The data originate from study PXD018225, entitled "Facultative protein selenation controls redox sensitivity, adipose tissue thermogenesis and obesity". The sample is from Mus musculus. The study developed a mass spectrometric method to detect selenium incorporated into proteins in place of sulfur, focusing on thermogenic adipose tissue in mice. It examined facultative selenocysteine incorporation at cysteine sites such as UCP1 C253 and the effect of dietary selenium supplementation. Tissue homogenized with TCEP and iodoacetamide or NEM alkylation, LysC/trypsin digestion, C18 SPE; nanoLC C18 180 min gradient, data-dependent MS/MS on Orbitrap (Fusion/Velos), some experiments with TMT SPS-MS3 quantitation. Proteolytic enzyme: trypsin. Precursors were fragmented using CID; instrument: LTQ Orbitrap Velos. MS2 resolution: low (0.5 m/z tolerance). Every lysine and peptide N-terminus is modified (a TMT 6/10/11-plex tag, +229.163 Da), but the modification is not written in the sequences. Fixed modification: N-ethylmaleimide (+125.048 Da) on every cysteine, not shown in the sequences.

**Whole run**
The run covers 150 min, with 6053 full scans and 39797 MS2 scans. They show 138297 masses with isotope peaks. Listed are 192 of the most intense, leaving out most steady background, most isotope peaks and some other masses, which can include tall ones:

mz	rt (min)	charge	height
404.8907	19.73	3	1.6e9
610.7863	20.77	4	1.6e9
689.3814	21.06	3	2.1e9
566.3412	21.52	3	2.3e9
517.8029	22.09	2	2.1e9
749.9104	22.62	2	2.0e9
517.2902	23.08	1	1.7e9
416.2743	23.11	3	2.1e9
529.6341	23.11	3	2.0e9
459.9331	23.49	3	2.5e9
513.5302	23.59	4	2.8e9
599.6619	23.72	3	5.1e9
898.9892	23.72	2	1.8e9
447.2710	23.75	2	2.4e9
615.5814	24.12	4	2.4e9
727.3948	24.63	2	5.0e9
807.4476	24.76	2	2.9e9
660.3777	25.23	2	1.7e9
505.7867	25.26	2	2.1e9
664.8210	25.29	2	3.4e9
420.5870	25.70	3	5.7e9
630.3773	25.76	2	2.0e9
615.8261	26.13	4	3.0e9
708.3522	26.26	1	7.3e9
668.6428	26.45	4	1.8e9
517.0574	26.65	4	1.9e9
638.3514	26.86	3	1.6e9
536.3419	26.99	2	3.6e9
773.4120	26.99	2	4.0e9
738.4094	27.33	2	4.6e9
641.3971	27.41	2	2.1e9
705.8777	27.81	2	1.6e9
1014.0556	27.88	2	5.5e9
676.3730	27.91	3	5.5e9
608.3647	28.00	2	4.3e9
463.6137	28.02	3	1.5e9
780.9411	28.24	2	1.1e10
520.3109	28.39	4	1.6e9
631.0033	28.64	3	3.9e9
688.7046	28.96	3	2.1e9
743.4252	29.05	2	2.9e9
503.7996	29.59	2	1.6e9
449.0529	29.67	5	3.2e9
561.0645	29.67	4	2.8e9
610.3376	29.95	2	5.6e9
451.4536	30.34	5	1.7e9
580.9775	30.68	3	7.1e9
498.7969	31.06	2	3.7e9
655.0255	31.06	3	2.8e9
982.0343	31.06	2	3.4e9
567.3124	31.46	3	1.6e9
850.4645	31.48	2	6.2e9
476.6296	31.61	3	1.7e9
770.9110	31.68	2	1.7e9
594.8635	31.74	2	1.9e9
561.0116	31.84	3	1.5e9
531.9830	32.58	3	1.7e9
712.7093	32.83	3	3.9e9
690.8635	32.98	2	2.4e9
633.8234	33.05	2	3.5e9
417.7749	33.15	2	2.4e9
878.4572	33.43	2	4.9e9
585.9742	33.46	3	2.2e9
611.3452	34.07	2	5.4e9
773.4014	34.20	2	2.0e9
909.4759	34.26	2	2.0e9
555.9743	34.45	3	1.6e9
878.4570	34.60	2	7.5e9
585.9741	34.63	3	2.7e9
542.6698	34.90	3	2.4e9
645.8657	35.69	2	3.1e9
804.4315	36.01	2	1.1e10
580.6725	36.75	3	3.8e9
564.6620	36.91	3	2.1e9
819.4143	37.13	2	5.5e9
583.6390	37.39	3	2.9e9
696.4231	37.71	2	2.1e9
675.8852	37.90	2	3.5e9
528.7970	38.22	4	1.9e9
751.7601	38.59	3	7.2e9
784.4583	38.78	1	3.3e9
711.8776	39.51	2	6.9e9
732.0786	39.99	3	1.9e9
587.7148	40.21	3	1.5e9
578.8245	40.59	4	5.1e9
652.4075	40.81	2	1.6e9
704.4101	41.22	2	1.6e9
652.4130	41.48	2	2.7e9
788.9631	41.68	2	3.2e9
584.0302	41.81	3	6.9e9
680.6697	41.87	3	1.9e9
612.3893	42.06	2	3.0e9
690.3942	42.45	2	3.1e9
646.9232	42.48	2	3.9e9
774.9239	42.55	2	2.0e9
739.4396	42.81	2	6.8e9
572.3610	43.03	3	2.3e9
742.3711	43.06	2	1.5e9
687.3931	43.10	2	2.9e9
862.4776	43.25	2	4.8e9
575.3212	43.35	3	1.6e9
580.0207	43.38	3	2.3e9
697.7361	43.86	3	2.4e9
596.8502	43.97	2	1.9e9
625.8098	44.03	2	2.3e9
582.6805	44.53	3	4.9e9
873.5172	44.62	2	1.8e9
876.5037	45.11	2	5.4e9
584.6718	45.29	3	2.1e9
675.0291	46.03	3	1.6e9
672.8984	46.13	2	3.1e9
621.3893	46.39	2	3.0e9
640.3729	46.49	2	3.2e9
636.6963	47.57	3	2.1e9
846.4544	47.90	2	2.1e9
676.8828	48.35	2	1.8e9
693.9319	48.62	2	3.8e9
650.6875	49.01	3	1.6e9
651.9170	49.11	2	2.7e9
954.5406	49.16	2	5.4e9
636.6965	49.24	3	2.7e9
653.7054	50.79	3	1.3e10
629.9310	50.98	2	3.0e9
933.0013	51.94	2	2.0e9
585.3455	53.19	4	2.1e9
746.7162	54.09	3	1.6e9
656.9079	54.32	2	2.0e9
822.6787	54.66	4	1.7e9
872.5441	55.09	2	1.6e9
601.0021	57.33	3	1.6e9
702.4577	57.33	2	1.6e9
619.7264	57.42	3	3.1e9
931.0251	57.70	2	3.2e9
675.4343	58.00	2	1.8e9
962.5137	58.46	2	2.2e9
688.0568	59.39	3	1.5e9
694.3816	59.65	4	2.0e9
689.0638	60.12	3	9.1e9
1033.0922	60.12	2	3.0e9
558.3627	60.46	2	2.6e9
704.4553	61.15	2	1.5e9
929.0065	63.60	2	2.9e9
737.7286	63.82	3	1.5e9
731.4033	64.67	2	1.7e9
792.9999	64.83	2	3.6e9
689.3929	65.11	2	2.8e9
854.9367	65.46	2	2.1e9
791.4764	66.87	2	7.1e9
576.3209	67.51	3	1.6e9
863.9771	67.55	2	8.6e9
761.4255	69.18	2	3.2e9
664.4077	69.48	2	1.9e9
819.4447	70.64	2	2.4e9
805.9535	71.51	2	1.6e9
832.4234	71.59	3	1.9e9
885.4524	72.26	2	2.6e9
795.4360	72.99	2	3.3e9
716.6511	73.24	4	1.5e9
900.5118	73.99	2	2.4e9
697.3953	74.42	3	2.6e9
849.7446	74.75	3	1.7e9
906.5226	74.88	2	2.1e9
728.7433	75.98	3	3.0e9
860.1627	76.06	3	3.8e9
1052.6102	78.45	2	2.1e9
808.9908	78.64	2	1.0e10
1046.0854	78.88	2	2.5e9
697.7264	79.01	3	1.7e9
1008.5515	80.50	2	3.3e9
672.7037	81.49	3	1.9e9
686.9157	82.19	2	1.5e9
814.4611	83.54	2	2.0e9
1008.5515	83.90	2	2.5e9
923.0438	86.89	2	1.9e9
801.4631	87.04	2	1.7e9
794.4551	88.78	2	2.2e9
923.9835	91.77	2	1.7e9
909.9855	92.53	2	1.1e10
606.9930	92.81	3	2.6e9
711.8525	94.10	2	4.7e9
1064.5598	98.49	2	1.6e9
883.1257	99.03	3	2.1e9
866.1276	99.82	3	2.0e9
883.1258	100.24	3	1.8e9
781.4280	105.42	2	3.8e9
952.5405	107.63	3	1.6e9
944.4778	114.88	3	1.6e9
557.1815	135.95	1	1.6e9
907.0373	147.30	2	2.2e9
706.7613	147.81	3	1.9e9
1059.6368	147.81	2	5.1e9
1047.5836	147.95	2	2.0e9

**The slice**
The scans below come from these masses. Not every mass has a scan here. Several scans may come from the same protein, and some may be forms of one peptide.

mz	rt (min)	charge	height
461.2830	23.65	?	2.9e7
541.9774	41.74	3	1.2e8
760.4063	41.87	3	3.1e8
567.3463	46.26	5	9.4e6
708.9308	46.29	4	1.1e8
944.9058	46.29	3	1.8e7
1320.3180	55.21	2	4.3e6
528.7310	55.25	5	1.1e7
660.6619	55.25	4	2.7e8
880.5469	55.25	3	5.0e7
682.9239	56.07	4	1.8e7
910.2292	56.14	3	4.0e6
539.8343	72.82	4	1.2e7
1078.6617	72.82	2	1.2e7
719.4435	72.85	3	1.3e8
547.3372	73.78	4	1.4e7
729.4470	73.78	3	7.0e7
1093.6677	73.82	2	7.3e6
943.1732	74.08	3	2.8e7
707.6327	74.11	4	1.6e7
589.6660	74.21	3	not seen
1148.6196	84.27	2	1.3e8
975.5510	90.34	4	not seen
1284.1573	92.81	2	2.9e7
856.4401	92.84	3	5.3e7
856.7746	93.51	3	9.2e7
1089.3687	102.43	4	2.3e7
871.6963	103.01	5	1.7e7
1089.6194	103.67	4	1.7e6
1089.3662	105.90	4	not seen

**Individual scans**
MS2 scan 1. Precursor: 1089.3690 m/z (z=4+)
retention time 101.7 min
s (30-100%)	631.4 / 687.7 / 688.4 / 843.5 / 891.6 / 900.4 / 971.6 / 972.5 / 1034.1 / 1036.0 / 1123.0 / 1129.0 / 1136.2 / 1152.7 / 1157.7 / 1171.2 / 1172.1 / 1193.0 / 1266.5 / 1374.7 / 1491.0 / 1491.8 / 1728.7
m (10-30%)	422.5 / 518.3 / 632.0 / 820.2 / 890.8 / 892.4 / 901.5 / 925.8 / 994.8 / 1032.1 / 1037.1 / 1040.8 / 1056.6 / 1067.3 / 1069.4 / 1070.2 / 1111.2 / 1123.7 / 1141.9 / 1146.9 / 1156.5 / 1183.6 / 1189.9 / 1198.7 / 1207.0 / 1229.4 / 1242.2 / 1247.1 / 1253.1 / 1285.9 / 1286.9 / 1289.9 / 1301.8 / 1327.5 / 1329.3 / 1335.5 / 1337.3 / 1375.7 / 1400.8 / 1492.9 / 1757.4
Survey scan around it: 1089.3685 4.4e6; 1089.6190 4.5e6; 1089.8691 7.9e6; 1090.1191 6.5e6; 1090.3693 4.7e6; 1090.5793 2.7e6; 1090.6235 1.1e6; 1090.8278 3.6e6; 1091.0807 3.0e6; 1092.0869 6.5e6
Peak labels:
| m/z | ion |
|---|---|
| 631.4 | y4 |
| 843.5 | y6 |
| 422.5 | y6^2 |
| 900.4 | y7 |
| 971.6 | y8 |
| 1157.7 | y10 |
| 1056.6 | y17^2 |
| 1156.5 | y19^2 |
| 1207.0 | y20^2 |
| 1491.0 | y26^2 |
| 1032.1 | y27^3 |
| 518.3 | b5^2 |
| 1374.7 | b8 |
| 688.4 | b8^2 |
| 1123.0 | b17^2 |
| 1129.0 | b26^3 |
| 1242.2 | b30^3 |
| 891.6 | b19^3 or a4 |
| 1375.7 | b8+i |
Proposed peptide: KQGFDLNIPGGEIDTSLKAPDVDVSVAGPDAALK (highly likely, 90%)

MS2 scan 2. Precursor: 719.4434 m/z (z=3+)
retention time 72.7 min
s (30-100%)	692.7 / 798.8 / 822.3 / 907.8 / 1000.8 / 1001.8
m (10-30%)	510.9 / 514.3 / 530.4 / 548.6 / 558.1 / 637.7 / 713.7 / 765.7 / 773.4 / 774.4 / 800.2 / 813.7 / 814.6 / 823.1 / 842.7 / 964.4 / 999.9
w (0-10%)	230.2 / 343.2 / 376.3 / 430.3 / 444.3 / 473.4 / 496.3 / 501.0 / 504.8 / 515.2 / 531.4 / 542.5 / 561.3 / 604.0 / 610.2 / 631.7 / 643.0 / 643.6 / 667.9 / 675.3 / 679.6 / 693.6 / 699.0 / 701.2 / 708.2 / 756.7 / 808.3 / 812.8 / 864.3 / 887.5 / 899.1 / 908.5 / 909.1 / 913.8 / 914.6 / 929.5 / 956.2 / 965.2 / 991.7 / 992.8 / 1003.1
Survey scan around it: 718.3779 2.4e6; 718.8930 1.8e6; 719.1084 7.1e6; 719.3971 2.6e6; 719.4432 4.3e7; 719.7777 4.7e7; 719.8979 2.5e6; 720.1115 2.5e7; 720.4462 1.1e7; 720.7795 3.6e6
Peak labels:
| m/z | ion |
|---|---|
| 376.3 | y1 |
| 473.4 | y2 |
| 530.4 | y3 |
| 887.5 | y4 |
| 1000.8 | y5 |
| 558.1 | y6^2 |
| 643.0 | y8^2 |
| 692.7 | y9^2 |
| 798.8 | y11^2 |
| 864.3 | y12^2 |
| 907.8 | y13^2 |
| 343.2 | b1 |
| 430.3 | b2 |
| 561.3 | b3 |
| 773.4 | b5 |
| 929.5 | b7 |
| 842.7 | b12^2 |
| 713.7 | p-H2O^3 |
| 531.4 | y3+i |
| 774.4 | b5+i |
Proposed peptide: ISMPDVGLNLKGPK (almost certain, 99%)

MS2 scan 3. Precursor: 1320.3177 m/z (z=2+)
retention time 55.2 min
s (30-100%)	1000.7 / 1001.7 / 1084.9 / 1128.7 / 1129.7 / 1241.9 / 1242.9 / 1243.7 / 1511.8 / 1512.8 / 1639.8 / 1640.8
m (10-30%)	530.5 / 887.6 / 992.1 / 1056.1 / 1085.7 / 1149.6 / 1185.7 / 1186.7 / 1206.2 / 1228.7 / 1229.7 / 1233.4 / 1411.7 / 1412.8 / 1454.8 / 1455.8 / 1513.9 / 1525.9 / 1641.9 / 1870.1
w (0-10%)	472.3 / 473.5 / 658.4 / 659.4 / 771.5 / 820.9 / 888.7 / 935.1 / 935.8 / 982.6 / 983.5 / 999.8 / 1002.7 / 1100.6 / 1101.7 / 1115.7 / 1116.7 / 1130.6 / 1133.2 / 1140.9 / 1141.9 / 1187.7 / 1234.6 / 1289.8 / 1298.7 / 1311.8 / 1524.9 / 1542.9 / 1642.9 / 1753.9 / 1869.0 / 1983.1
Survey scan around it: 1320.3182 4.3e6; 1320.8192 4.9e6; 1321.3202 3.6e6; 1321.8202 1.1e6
Peak labels:
| m/z | ion |
|---|---|
| 473.5 | y2 |
| 530.5 | y3 |
| 887.6 | y4 |
| 1000.7 | y5 |
| 1115.7 | y6 |
| 1228.7 | y7 |
| 1454.8 | y9 |
| 1511.8 | y10 |
| 1869.0 | y11 |
| 935.1 | y11^2 |
| 992.1 | y12^2 |
| 1056.1 | y13^2 |
| 1084.9 | y14^2 |
| 1149.6 | y15^2 |
| 472.3 | b2 |
| 658.4 | b4 |
| 771.5 | b5 |
| 1128.7 | b6 |
| 1185.7 | b7 |
| 1411.7 | b9 |
| 1524.9 | b10 |
| 1639.8 | b11 |
| 1100.6 | a6 |
| 659.4 | b4+i |
| 888.7 | y4+i |
| 1001.7 | y5+i |
| 1186.7 | b7+i |
| 1412.8 | b9+i |
Proposed peptide: IEGELKGPELDLKGPK (almost certain, 99%)

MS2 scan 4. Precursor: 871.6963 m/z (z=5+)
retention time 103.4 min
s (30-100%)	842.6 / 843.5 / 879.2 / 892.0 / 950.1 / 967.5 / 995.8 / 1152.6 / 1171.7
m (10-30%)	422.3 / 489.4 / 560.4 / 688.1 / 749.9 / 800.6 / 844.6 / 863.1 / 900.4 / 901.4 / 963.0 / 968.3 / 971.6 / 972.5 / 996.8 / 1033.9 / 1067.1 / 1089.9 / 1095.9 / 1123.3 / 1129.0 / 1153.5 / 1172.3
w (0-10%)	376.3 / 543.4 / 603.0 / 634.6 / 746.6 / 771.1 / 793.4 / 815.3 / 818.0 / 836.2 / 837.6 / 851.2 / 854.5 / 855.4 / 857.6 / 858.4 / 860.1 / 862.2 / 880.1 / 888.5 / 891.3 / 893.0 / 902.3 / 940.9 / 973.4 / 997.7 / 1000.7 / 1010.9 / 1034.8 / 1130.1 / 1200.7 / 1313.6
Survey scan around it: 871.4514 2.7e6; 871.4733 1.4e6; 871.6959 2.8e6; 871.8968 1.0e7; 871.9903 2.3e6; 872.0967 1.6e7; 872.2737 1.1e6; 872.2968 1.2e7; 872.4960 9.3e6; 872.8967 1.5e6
Same neutral mass as scan 1, in a different charge state, but 2 min later. The peaks in common include that scan's b8^2, b26^3, y6^2, y7 and y8.
Peak labels:
| m/z | ion |
|---|---|
| 376.3 | y1 |
| 489.4 | y2 |
| 560.4 | y3 |
| 746.6 | y5 |
| 422.3 | y6^2 |
| 900.4 | y7 |
| 971.6 | y8 |
| 688.1 | b8^2 |
| 892.0 | b19^3 |
| 1033.9 | b23^3 |
| 1095.9 | b25^3 |
| 1129.0 | b26^3 |
| 1152.6 | b27^3 |
| 1171.7 | b28^3 |
| 543.4 | y3-NH3 |
| 901.4 | y7+i |
Proposed peptide: KQGFDLNIPGGEIDTSLKAPDVDVSVAGPDAALK (highly likely, 90%)

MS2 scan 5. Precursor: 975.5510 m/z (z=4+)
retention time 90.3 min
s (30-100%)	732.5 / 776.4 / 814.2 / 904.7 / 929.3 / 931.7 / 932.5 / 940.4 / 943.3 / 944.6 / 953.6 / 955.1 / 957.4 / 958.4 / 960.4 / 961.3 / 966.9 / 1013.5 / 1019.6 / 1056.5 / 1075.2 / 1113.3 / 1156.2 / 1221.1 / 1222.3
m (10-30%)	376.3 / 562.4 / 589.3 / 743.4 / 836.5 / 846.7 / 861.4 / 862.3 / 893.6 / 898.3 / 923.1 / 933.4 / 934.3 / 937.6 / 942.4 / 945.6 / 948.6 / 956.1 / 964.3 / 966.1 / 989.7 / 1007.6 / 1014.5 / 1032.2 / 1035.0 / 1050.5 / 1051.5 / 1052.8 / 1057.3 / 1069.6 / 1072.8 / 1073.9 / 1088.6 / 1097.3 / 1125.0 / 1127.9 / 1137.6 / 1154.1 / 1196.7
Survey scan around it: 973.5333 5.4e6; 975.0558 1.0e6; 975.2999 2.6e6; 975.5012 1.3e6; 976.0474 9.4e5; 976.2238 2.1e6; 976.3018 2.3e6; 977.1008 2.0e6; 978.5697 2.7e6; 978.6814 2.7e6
Peak labels:
| m/z | ion |
|---|---|
| 376.3 | y1 |
| 562.4 | y3 |
| 732.5 | y5 |
| 861.4 | y6 |
| 1088.6 | y8 |
| 836.5 | y14^2 |
| 957.4 | y16^2 |
| 958.4 | y26^3 |
| 743.4 | b18^3 |
| 1221.1 | b20^2 |
| 846.7 | b21^3 |
| 904.7 | b23^3 |
| 1013.5 | b26^3 |
| 1056.5 | b27^3 |
| 1113.3 | b29^3 |
| 1156.2 | b30^3 |
| 776.4 | b19^3 or b12^2 |
Proposed peptide: GDKPGLAIGGNIQAPHLEVNPSSVNIEGLEGK as its M+1 isotope (highly likely, 90%); or GDKPGLAIGGNIQAPHLEVN[Deamidated]PSSVNIEGLEGK (less likely, 5%)

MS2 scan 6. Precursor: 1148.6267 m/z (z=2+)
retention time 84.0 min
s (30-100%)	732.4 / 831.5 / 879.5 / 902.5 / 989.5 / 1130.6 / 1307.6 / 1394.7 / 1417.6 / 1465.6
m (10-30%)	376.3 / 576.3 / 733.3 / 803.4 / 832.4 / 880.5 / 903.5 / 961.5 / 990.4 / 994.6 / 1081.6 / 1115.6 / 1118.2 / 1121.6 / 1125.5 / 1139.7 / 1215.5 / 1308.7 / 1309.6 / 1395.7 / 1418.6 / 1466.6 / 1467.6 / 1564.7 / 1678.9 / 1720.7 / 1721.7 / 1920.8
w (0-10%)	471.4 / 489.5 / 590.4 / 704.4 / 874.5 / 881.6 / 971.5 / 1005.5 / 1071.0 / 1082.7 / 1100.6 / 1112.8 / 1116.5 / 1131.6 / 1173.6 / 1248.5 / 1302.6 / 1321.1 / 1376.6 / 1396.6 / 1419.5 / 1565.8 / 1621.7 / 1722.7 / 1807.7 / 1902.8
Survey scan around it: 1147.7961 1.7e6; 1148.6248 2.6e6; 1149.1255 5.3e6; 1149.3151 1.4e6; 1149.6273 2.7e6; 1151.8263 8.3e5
Peak labels:
| m/z | ion |
|---|---|
| 376.3 | y1 |
| 489.5 | y2 |
| 576.3 | y3 |
| 732.4 | y5 |
| 879.5 | y6 |
| 994.6 | y7 |
| 1081.6 | y8 |
| 1307.6 | y10 |
| 1394.7 | y11 |
| 1465.6 | y12 |
| 1678.9 | y14 |
| 1005.5 | y17^2 |
| 831.5 | b6 |
| 902.5 | b7 |
| 989.5 | b8 |
| 1215.5 | b10 |
| 1302.6 | b11 |
| 1417.6 | b12 |
| 1621.7 | b14 |
| 1720.7 | b15 |
| 1807.7 | b16 |
| 1376.6 | y11-H2O |
| 971.5 | b8-H2O |
| 1902.8 | b17-H2O |
| 590.4 | a4 |
| 704.4 | a5 |
| 803.4 | a6 |
| 874.5 | a7 |
| 961.5 | a8 |
| 1564.7 | b13 or y13 |
| 1139.7 | p-H2O^2 |
| 733.3 | y5+i |
| 832.4 | b6+i |
| 880.5 | y6+i |
| 903.5 | b7+i |
| 990.4 | b8+i |
| 1082.7 | y8+i |
| 1308.7 | y10+i |
| 1395.7 | y11+i |
| 1418.6 | b12+i |
| 1466.6 | y12+i |
| 1721.7 | b15+i |
Proposed peptide: GPSFNVASPESDFGVSLK (highly likely, 90%)

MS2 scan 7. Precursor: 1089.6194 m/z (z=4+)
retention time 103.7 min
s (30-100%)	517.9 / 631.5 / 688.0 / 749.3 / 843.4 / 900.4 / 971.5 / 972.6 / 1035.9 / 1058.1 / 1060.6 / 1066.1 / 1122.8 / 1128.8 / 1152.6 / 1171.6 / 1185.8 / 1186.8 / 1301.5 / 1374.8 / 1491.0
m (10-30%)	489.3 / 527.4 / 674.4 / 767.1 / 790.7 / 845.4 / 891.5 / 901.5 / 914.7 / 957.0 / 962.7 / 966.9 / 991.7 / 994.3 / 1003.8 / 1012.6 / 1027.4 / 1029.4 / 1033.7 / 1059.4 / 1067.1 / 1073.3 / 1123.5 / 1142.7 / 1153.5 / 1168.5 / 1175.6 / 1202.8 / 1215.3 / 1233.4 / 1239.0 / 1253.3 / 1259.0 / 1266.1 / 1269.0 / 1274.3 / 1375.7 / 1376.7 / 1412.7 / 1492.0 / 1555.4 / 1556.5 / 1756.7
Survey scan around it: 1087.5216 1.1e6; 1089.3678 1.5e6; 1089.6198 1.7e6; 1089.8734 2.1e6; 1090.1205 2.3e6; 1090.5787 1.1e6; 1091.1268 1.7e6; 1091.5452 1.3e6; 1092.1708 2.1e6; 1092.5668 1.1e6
Peak labels:
| m/z | ion |
|---|---|
| 489.3 | y2 |
| 631.5 | y4 |
| 843.4 | y6 |
| 900.4 | y7 |
| 971.5 | y8 |
| 1491.0 | y26^2 |
| 994.3 | y26^3 |
| 517.9 | b5^2 |
| 1374.8 | b8 |
| 688.0 | b8^2 |
| 914.7 | b13^2 |
| 1066.1 | b16^2 |
| 1122.8 | b17^2 |
| 1301.5 | b18^2 |
| 1033.7 | b23^3 |
| 1128.8 | b26^3 |
| 1152.6 | b27^3 |
| 1756.7 | b28^2 |
| 1171.6 | b28^3 |
| 891.5 | a4 or b19^3 |
| 972.6 | y8+i |
| 1375.7 | b8+i |
Proposed peptide: KQGFDLNIPGGEIDTSLKAPDVDVSVAGPDAALK as its M+1 isotope (highly likely, 90%)

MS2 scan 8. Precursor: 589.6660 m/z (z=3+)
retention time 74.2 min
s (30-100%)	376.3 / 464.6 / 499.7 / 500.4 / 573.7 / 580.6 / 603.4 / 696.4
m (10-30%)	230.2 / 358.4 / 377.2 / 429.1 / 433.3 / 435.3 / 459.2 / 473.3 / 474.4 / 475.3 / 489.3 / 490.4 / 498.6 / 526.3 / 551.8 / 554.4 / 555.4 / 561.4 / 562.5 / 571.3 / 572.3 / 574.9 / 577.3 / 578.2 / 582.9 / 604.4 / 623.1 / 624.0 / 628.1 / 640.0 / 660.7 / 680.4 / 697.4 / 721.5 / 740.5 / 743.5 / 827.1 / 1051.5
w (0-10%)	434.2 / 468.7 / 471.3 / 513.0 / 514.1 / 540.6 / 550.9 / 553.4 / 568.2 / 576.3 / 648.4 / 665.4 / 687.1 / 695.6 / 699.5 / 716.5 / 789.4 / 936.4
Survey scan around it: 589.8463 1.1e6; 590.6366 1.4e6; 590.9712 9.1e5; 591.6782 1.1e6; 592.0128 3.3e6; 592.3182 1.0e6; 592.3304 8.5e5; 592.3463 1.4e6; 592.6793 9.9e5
Peak labels:
| m/z | ion |
|---|---|
| 376.3 | y1 |
| 489.3 | y2 |
| 603.4 | y3 |
| 716.5 | y4 |
| 577.3 | b3 |
| 789.4 | b5 |
| 936.4 | b6 |
| 468.7 | b6^2 |
| 1051.5 | b7 |
| 526.3 | b7^2 |
| 582.9 | b8^2 |
| 640.0 | b9^2 |
| 696.4 | b10^2 |
| 471.3 | y2-H2O |
| 573.7 | b8-H2O^2 |
| 377.2 | y1+i |
| 604.4 | y3+i |
Proposed peptide: ISM[Oxidation]PDFDLNLK (almost certain, 99%)

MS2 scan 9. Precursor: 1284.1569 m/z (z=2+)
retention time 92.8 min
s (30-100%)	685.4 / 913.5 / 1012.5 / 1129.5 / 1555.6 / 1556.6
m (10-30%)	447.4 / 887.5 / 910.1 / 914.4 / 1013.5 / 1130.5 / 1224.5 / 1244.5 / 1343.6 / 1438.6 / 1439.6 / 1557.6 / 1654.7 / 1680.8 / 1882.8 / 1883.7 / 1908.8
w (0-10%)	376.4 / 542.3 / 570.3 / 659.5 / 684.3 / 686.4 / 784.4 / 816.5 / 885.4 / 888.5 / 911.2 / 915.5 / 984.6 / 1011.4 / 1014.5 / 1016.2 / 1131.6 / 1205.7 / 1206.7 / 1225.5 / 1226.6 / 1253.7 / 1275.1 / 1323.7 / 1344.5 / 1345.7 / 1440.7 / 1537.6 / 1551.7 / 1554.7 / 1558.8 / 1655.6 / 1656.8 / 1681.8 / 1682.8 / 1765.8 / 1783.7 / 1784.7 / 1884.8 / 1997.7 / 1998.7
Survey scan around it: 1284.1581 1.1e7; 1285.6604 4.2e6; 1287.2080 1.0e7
Peak labels:
| m/z | ion |
|---|---|
| 376.4 | y1 |
| 447.4 | y2 |
| 659.5 | y4 |
| 887.5 | y5 |
| 1129.5 | y7 |
| 1244.5 | y8 |
| 1343.6 | y9 |
| 1555.6 | y11 |
| 1654.7 | y12 |
| 1783.7 | y13 |
| 1882.8 | y14 |
| 570.3 | b4 |
| 685.4 | b5 |
| 784.4 | b6 |
| 913.5 | b7 |
| 1012.5 | b8 |
| 1224.5 | b10 |
| 1323.7 | b11 |
| 1438.6 | b12 |
| 1551.7 | b13 |
| 1680.8 | b14 |
| 1908.8 | b15 |
| 1537.6 | y11-H2O |
| 1765.8 | y13-H2O |
| 542.3 | a4 |
| 885.4 | a7 |
| 984.6 | a8 |
| 1275.1 | p-H2O^2 |
| 686.4 | b5+i |
| 888.5 | y5+i |
| 914.4 | b7+i |
| 1013.5 | b8+i |
| 1130.5 | y7+i |
| 1225.5 | b10+i |
| 1344.5 | y9+i |
| 1439.6 | b12+i |
| 1556.6 | y11+i |
| 1655.6 | y12+i |
| 1681.8 | b14+i |
| 1784.7 | y13+i |
| 1883.7 | y14+i |
Proposed peptide: GPSVDVEVPDVDLECPDAK (almost certain, 99%)

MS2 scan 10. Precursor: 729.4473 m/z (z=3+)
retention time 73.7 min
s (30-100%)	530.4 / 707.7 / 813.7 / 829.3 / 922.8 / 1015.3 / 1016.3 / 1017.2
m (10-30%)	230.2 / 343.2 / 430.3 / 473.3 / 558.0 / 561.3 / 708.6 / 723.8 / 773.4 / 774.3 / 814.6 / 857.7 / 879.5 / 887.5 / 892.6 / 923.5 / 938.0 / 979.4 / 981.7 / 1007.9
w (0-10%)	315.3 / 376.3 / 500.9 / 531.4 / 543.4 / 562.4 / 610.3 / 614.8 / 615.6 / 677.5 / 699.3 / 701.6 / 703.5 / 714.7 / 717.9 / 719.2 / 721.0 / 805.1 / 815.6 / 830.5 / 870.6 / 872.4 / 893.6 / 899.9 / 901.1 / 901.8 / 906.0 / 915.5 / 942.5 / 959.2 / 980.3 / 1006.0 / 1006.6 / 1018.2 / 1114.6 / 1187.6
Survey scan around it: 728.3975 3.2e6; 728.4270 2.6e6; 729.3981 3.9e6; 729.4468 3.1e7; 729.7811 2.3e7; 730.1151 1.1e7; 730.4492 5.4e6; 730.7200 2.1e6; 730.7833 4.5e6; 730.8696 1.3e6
Peak labels:
| m/z | ion |
|---|---|
| 376.3 | y1 |
| 473.3 | y2 |
| 530.4 | y3 |
| 887.5 | y4 |
| 500.9 | y5^2 |
| 1114.6 | y6 |
| 558.0 | y6^2 |
| 707.7 | y9^2 |
| 813.7 | y11^2 |
| 879.5 | y12^2 |
| 922.8 | y13^2 |
| 343.2 | b1 |
| 430.3 | b2 |
| 561.3 | b3 |
| 773.4 | b5 |
| 872.4 | b6 |
| 829.3 | b11^2 |
| 857.7 | b12^2 |
| 906.0 | b13^2 |
| 723.8 | p-H2O^3 |
| 531.4 | y3+i |
| 562.4 | b3+i |
| 774.3 | b5+i |
Proposed peptide: ISMPDVSLNLKGPK (almost certain, 99%)

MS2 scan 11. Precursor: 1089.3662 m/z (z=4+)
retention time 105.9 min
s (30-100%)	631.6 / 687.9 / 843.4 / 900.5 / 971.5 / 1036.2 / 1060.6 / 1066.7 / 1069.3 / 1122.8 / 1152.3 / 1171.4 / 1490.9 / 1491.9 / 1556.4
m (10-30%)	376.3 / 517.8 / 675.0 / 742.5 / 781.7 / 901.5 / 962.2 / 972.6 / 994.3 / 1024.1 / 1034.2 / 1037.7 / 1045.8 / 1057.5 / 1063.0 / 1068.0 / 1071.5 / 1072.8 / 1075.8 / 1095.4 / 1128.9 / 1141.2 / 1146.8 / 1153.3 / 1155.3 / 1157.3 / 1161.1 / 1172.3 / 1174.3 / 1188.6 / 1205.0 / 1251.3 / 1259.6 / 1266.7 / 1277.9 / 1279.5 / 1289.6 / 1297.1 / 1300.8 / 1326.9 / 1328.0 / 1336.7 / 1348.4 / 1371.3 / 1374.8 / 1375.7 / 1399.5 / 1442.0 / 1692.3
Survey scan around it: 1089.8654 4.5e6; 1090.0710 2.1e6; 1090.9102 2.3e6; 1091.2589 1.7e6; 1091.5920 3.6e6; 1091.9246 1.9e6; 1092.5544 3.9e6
The same neutral mass as scan 4, at another charge, but 3 min later. Shared peaks include scan 4's b8^2, b26^3, b27^3, b28^3, y1, y7 and y8.
Peak labels:
| m/z | ion |
|---|---|
| 376.3 | y1 |
| 843.4 | y6 |
| 900.5 | y7 |
| 971.5 | y8 |
| 1490.9 | y26^2 |
| 994.3 | y26^3 |
| 517.8 | b5^2 |
| 1374.8 | b8 |
| 687.9 | b8^2 |
| 1122.8 | b17^2 |
| 1336.7 | b19^2 |
| 1692.3 | b26^2 |
| 1128.9 | b26^3 |
| 1152.3 | b27^3 |
| 1171.4 | b28^3 |
| 1289.6 | b32^3 |
| 631.6 | b7^2 or y4 |
| 962.2 | b21^3 or y25^3 |
| 972.6 | y8+i |
| 1375.7 | b8+i |
Proposed peptide: KQGFDLNIPGGEIDTSLKAPDVDVSVAGPDAALK (almost certain, 99%)

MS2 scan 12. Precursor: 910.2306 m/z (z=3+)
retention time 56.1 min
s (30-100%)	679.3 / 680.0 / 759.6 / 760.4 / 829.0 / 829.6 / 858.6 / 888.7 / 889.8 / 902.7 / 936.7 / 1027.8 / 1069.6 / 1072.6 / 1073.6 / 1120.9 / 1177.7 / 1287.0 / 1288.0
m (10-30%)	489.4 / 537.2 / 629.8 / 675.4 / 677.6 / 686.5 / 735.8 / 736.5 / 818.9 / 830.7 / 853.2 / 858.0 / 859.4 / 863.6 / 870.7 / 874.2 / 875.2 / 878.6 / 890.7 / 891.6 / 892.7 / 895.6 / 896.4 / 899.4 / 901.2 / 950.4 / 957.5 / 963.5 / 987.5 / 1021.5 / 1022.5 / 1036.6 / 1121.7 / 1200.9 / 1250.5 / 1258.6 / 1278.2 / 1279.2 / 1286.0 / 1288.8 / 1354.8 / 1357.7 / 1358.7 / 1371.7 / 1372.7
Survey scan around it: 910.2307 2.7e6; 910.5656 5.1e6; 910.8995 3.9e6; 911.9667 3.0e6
Peak labels:
| m/z | ion |
|---|---|
| 489.4 | y2 |
| 675.4 | y4 |
| 1357.7 | y8 |
| 679.3 | y8^2 |
| 829.0 | y11^2 |
| 1022.5 | y15^2 |
| 1200.9 | y16^2 |
| 858.6 | b4 |
| 957.5 | b5 |
| 1072.6 | b6 |
| 1258.6 | b8 |
| 629.8 | b8^2 |
| 1371.7 | b9 |
| 963.5 | b12^2 |
| 1027.8 | b13^2 |
| 1120.9 | b15^2 |
| 1177.7 | b16^2 |
| 677.6 | b9-H2O^2 |
| 686.5 | b2 or b9^2 |
| 1073.6 | b6+i |
| 1358.7 | y8+i |
Proposed peptide: VKGDVDVSLPKVEGEIK (almost certain, 99%)

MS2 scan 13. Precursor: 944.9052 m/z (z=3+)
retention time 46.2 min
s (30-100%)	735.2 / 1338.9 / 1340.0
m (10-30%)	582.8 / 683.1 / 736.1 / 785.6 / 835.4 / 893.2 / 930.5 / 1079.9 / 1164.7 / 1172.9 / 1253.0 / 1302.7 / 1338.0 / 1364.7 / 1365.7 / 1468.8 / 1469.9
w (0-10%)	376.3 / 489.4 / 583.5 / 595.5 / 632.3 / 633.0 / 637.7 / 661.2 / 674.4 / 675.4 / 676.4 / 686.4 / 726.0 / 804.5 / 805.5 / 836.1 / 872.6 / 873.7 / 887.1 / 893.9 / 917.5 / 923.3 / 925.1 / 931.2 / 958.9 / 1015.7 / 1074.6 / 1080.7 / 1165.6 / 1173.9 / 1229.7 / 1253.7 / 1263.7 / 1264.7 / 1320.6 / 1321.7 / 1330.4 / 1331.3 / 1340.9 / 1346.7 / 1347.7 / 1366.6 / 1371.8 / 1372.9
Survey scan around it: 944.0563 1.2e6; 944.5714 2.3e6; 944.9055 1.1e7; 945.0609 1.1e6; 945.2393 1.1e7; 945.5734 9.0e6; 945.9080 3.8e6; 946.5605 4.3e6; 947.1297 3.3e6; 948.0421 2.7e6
Peak labels:
| m/z | ion |
|---|---|
| 376.3 | y1 |
| 489.4 | y2 |
| 675.4 | y4 |
| 804.5 | y5 |
| 917.5 | y6 |
| 1371.8 | y8 |
| 1468.8 | y9 |
| 735.2 | y9^2 |
| 785.6 | y10^2 |
| 1253.0 | y16^2 |
| 872.6 | b4 |
| 1164.7 | b6 |
| 582.8 | b6^2 |
| 1263.7 | b7 |
| 632.3 | b7^2 |
| 1364.7 | b8 |
| 683.1 | b8^2 |
| 958.9 | b11^2 |
| 1079.9 | b13^2 |
| 1172.9 | b15^2 |
| 1229.7 | b16^2 |
| 1346.7 | b8-H2O |
| 835.4 | y11^2 or y16^3 |
| 676.4 | y4+i |
| 1165.6 | b6+i |
| 1347.7 | b8-H2O+i |
| 1365.7 | b8+i |
| 1372.9 | y8+i |
| 1469.9 | y9+i |
Proposed peptide: VKGEYEVTPPKLEGELK (almost certain, 99%)

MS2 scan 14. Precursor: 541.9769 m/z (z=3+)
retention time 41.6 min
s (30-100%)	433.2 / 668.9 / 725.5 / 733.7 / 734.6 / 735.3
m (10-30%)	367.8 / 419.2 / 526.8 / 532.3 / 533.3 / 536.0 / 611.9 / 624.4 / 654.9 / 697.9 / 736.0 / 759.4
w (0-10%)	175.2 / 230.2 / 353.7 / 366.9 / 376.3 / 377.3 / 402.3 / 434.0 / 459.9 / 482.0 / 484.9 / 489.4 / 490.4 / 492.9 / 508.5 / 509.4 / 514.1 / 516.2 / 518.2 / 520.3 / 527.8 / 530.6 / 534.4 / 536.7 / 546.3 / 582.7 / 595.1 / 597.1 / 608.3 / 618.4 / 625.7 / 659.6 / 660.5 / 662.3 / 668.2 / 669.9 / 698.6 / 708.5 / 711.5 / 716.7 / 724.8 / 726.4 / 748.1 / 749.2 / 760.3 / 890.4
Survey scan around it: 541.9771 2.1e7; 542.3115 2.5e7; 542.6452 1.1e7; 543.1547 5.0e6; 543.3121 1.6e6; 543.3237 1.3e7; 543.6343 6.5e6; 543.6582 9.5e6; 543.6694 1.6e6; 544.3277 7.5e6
Peak labels:
| m/z | ion |
|---|---|
| 175.2 | y1 |
| 402.3 | y3 |
| 533.3 | y4 |
| 662.3 | y5 |
| 759.4 | y6 |
| 890.4 | y7 |
| 624.4 | y8^2 |
| 377.3 | b1 |
| 734.6 | b2 |
| 367.8 | b2^2 |
| 433.2 | b3^2 |
| 482.0 | b4^2 |
| 546.3 | b5^2 |
| 611.9 | b6^2 |
| 668.9 | b7^2 |
| 725.5 | b8^2 |
| 536.0 | p-H2O^3 |
| 534.4 | y4+i |
| 760.3 | y6+i |
Proposed peptide: FKMPEMNIR (almost certain, 99%)

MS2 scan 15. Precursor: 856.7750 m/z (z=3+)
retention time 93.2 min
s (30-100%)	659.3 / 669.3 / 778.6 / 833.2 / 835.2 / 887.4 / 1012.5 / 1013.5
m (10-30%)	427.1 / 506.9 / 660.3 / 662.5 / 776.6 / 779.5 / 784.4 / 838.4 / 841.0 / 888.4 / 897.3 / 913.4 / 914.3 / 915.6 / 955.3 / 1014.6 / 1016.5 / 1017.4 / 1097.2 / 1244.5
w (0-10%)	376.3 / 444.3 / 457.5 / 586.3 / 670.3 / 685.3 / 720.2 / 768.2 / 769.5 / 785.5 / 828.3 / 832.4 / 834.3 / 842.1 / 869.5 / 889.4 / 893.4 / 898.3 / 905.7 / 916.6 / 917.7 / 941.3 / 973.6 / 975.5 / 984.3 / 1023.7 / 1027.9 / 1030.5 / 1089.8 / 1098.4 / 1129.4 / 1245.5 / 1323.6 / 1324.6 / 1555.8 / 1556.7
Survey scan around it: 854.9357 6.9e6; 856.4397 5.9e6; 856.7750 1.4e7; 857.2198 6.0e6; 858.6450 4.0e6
Peak labels:
| m/z | ion |
|---|---|
| 376.3 | y1 |
| 659.3 | y4 |
| 887.4 | y5 |
| 444.3 | y5^2 |
| 1016.5 | y6 |
| 1129.4 | y7 |
| 1244.5 | y8 |
| 1555.8 | y11 |
| 778.6 | y11^2 |
| 828.3 | y12^2 |
| 685.3 | b5 |
| 784.4 | b6 |
| 913.4 | b7 |
| 1012.5 | b8 |
| 506.9 | b8^2 |
| 1323.6 | b11 |
| 662.5 | b11^2 |
| 776.6 | b13^2 |
| 841.0 | b14^2 |
| 955.3 | b15^2 |
| 869.5 | y5-H2O |
| 832.4 | b14-H2O^2 or b14-NH3^2 |
| 660.3 | y4+i |
| 785.5 | b6+i |
| 888.4 | y5+i |
| 1013.5 | b8+i |
| 1017.4 | y6+i |
| 1245.5 | y8+i |
| 1324.6 | b11+i |
Proposed peptide: GPSVDVEVPDVDLECPDAK as its M+1 isotope (almost certain, 99%)

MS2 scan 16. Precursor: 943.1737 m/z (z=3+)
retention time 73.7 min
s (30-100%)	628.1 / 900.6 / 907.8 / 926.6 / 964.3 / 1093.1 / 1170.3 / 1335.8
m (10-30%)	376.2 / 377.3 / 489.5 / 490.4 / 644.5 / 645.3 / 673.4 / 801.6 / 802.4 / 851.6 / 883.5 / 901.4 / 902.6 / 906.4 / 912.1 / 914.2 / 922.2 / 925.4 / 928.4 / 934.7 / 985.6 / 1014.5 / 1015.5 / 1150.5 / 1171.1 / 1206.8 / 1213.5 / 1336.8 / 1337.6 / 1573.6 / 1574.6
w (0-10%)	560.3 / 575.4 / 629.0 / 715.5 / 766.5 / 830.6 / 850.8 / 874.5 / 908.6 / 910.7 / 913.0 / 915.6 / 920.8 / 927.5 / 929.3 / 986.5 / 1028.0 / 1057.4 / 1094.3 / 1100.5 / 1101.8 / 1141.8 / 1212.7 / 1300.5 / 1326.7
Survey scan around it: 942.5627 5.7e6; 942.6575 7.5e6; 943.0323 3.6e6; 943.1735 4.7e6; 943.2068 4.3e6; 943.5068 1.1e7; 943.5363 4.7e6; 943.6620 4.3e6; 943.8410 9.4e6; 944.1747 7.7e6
Peak labels:
| m/z | ion |
|---|---|
| 376.2 | y1 |
| 489.5 | y2 |
| 928.4 | y6 |
| 985.6 | y7 |
| 1141.8 | y8 |
| 628.1 | y9^2 |
| 850.8 | y13^2 |
| 915.6 | y14^2 |
| 964.3 | y15^2 |
| 1057.4 | y17^2 |
| 1150.5 | y19^2 |
| 1206.8 | y20^2 |
| 644.5 | b4 |
| 715.5 | b5 |
| 1573.6 | b13 |
| 922.2 | b15^2 |
| 1170.3 | b20^2 |
| 883.5 | b7-H2O |
| 490.4 | y2+i |
| 645.3 | b4+i |
| 929.3 | y6+i |
| 986.5 | y7+i |
| 1574.6 | b13+i |
Proposed peptide: GEIDASVPEMEADLRGPQVDIK (almost certain, 99%)

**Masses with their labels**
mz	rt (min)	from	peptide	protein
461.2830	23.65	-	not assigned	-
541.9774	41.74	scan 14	FKMPEMNIR	Ahnak
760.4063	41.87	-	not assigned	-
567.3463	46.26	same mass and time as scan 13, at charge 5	VKGEYEVTPPKLEGELK	Ahnak
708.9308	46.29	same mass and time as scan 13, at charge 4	VKGEYEVTPPKLEGELK	Ahnak
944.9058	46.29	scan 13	VKGEYEVTPPKLEGELK	Ahnak
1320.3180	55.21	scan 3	IEGELKGPELDLKGPK	Ahnak
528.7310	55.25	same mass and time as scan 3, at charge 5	IEGELKGPELDLKGPK	Ahnak
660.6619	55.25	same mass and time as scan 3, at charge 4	IEGELKGPELDLKGPK	Ahnak
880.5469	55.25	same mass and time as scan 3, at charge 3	IEGELKGPELDLKGPK	Ahnak
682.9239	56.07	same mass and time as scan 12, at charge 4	VKGDVDVSLPKVEGEIK	Ahnak
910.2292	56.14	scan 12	VKGDVDVSLPKVEGEIK	Ahnak
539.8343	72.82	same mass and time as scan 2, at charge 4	ISMPDVGLNLKGPK	Ahnak
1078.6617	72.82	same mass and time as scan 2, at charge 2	ISMPDVGLNLKGPK	Ahnak
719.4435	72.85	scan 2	ISMPDVGLNLKGPK	Ahnak
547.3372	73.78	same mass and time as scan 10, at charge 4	ISMPDVSLNLKGPK	Ahnak
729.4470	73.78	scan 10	ISMPDVSLNLKGPK	Ahnak
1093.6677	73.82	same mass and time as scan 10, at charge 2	ISMPDVSLNLKGPK	Ahnak
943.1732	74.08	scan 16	GEIDASVPEMEADLRGPQVDIK	Ahnak
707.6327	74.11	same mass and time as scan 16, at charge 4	GEIDASVPEMEADLRGPQVDIK	Ahnak
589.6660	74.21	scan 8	ISM[Oxidation]PDFDLNLK	Ahnak
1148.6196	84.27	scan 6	GPSFNVASPESDFGVSLK	Ahnak
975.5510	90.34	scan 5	GDKPGLAIGGNIQAPHLEVNPSSVNIEGLEGK as its M+1 isotope	Ahnak
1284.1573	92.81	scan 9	GPSVDVEVPDVDLECPDAK	Ahnak
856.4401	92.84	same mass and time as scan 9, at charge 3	GPSVDVEVPDVDLECPDAK	Ahnak
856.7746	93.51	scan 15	GPSVDVEVPDVDLECPDAK as its M+1 isotope	Ahnak
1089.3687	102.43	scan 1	KQGFDLNIPGGEIDTSLKAPDVDVSVAGPDAALK	Ahnak
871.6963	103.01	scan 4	KQGFDLNIPGGEIDTSLKAPDVDVSVAGPDAALK	Ahnak
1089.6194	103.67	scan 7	KQGFDLNIPGGEIDTSLKAPDVDVSVAGPDAALK as its M+1 isotope	Ahnak
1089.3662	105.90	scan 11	KQGFDLNIPGGEIDTSLKAPDVDVSVAGPDAALK	Ahnak

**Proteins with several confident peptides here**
- Scans 1, 2, 3, 4, 5, 6, 7, 8, 9, 10, 11, 12, 13, 14, 15 and 16: 12 peptides of AHNAK nucleoprotein (Ahnak, E9Q616). These scans cover residues 344-375, 712-728, 805-813, 1572-1585, 1698-1711, 1909-1930, 1998-2016, 2321-2336, 2579-2595, 4237-4247, 4819-4852 and 5318-5335 of its 5656 residues.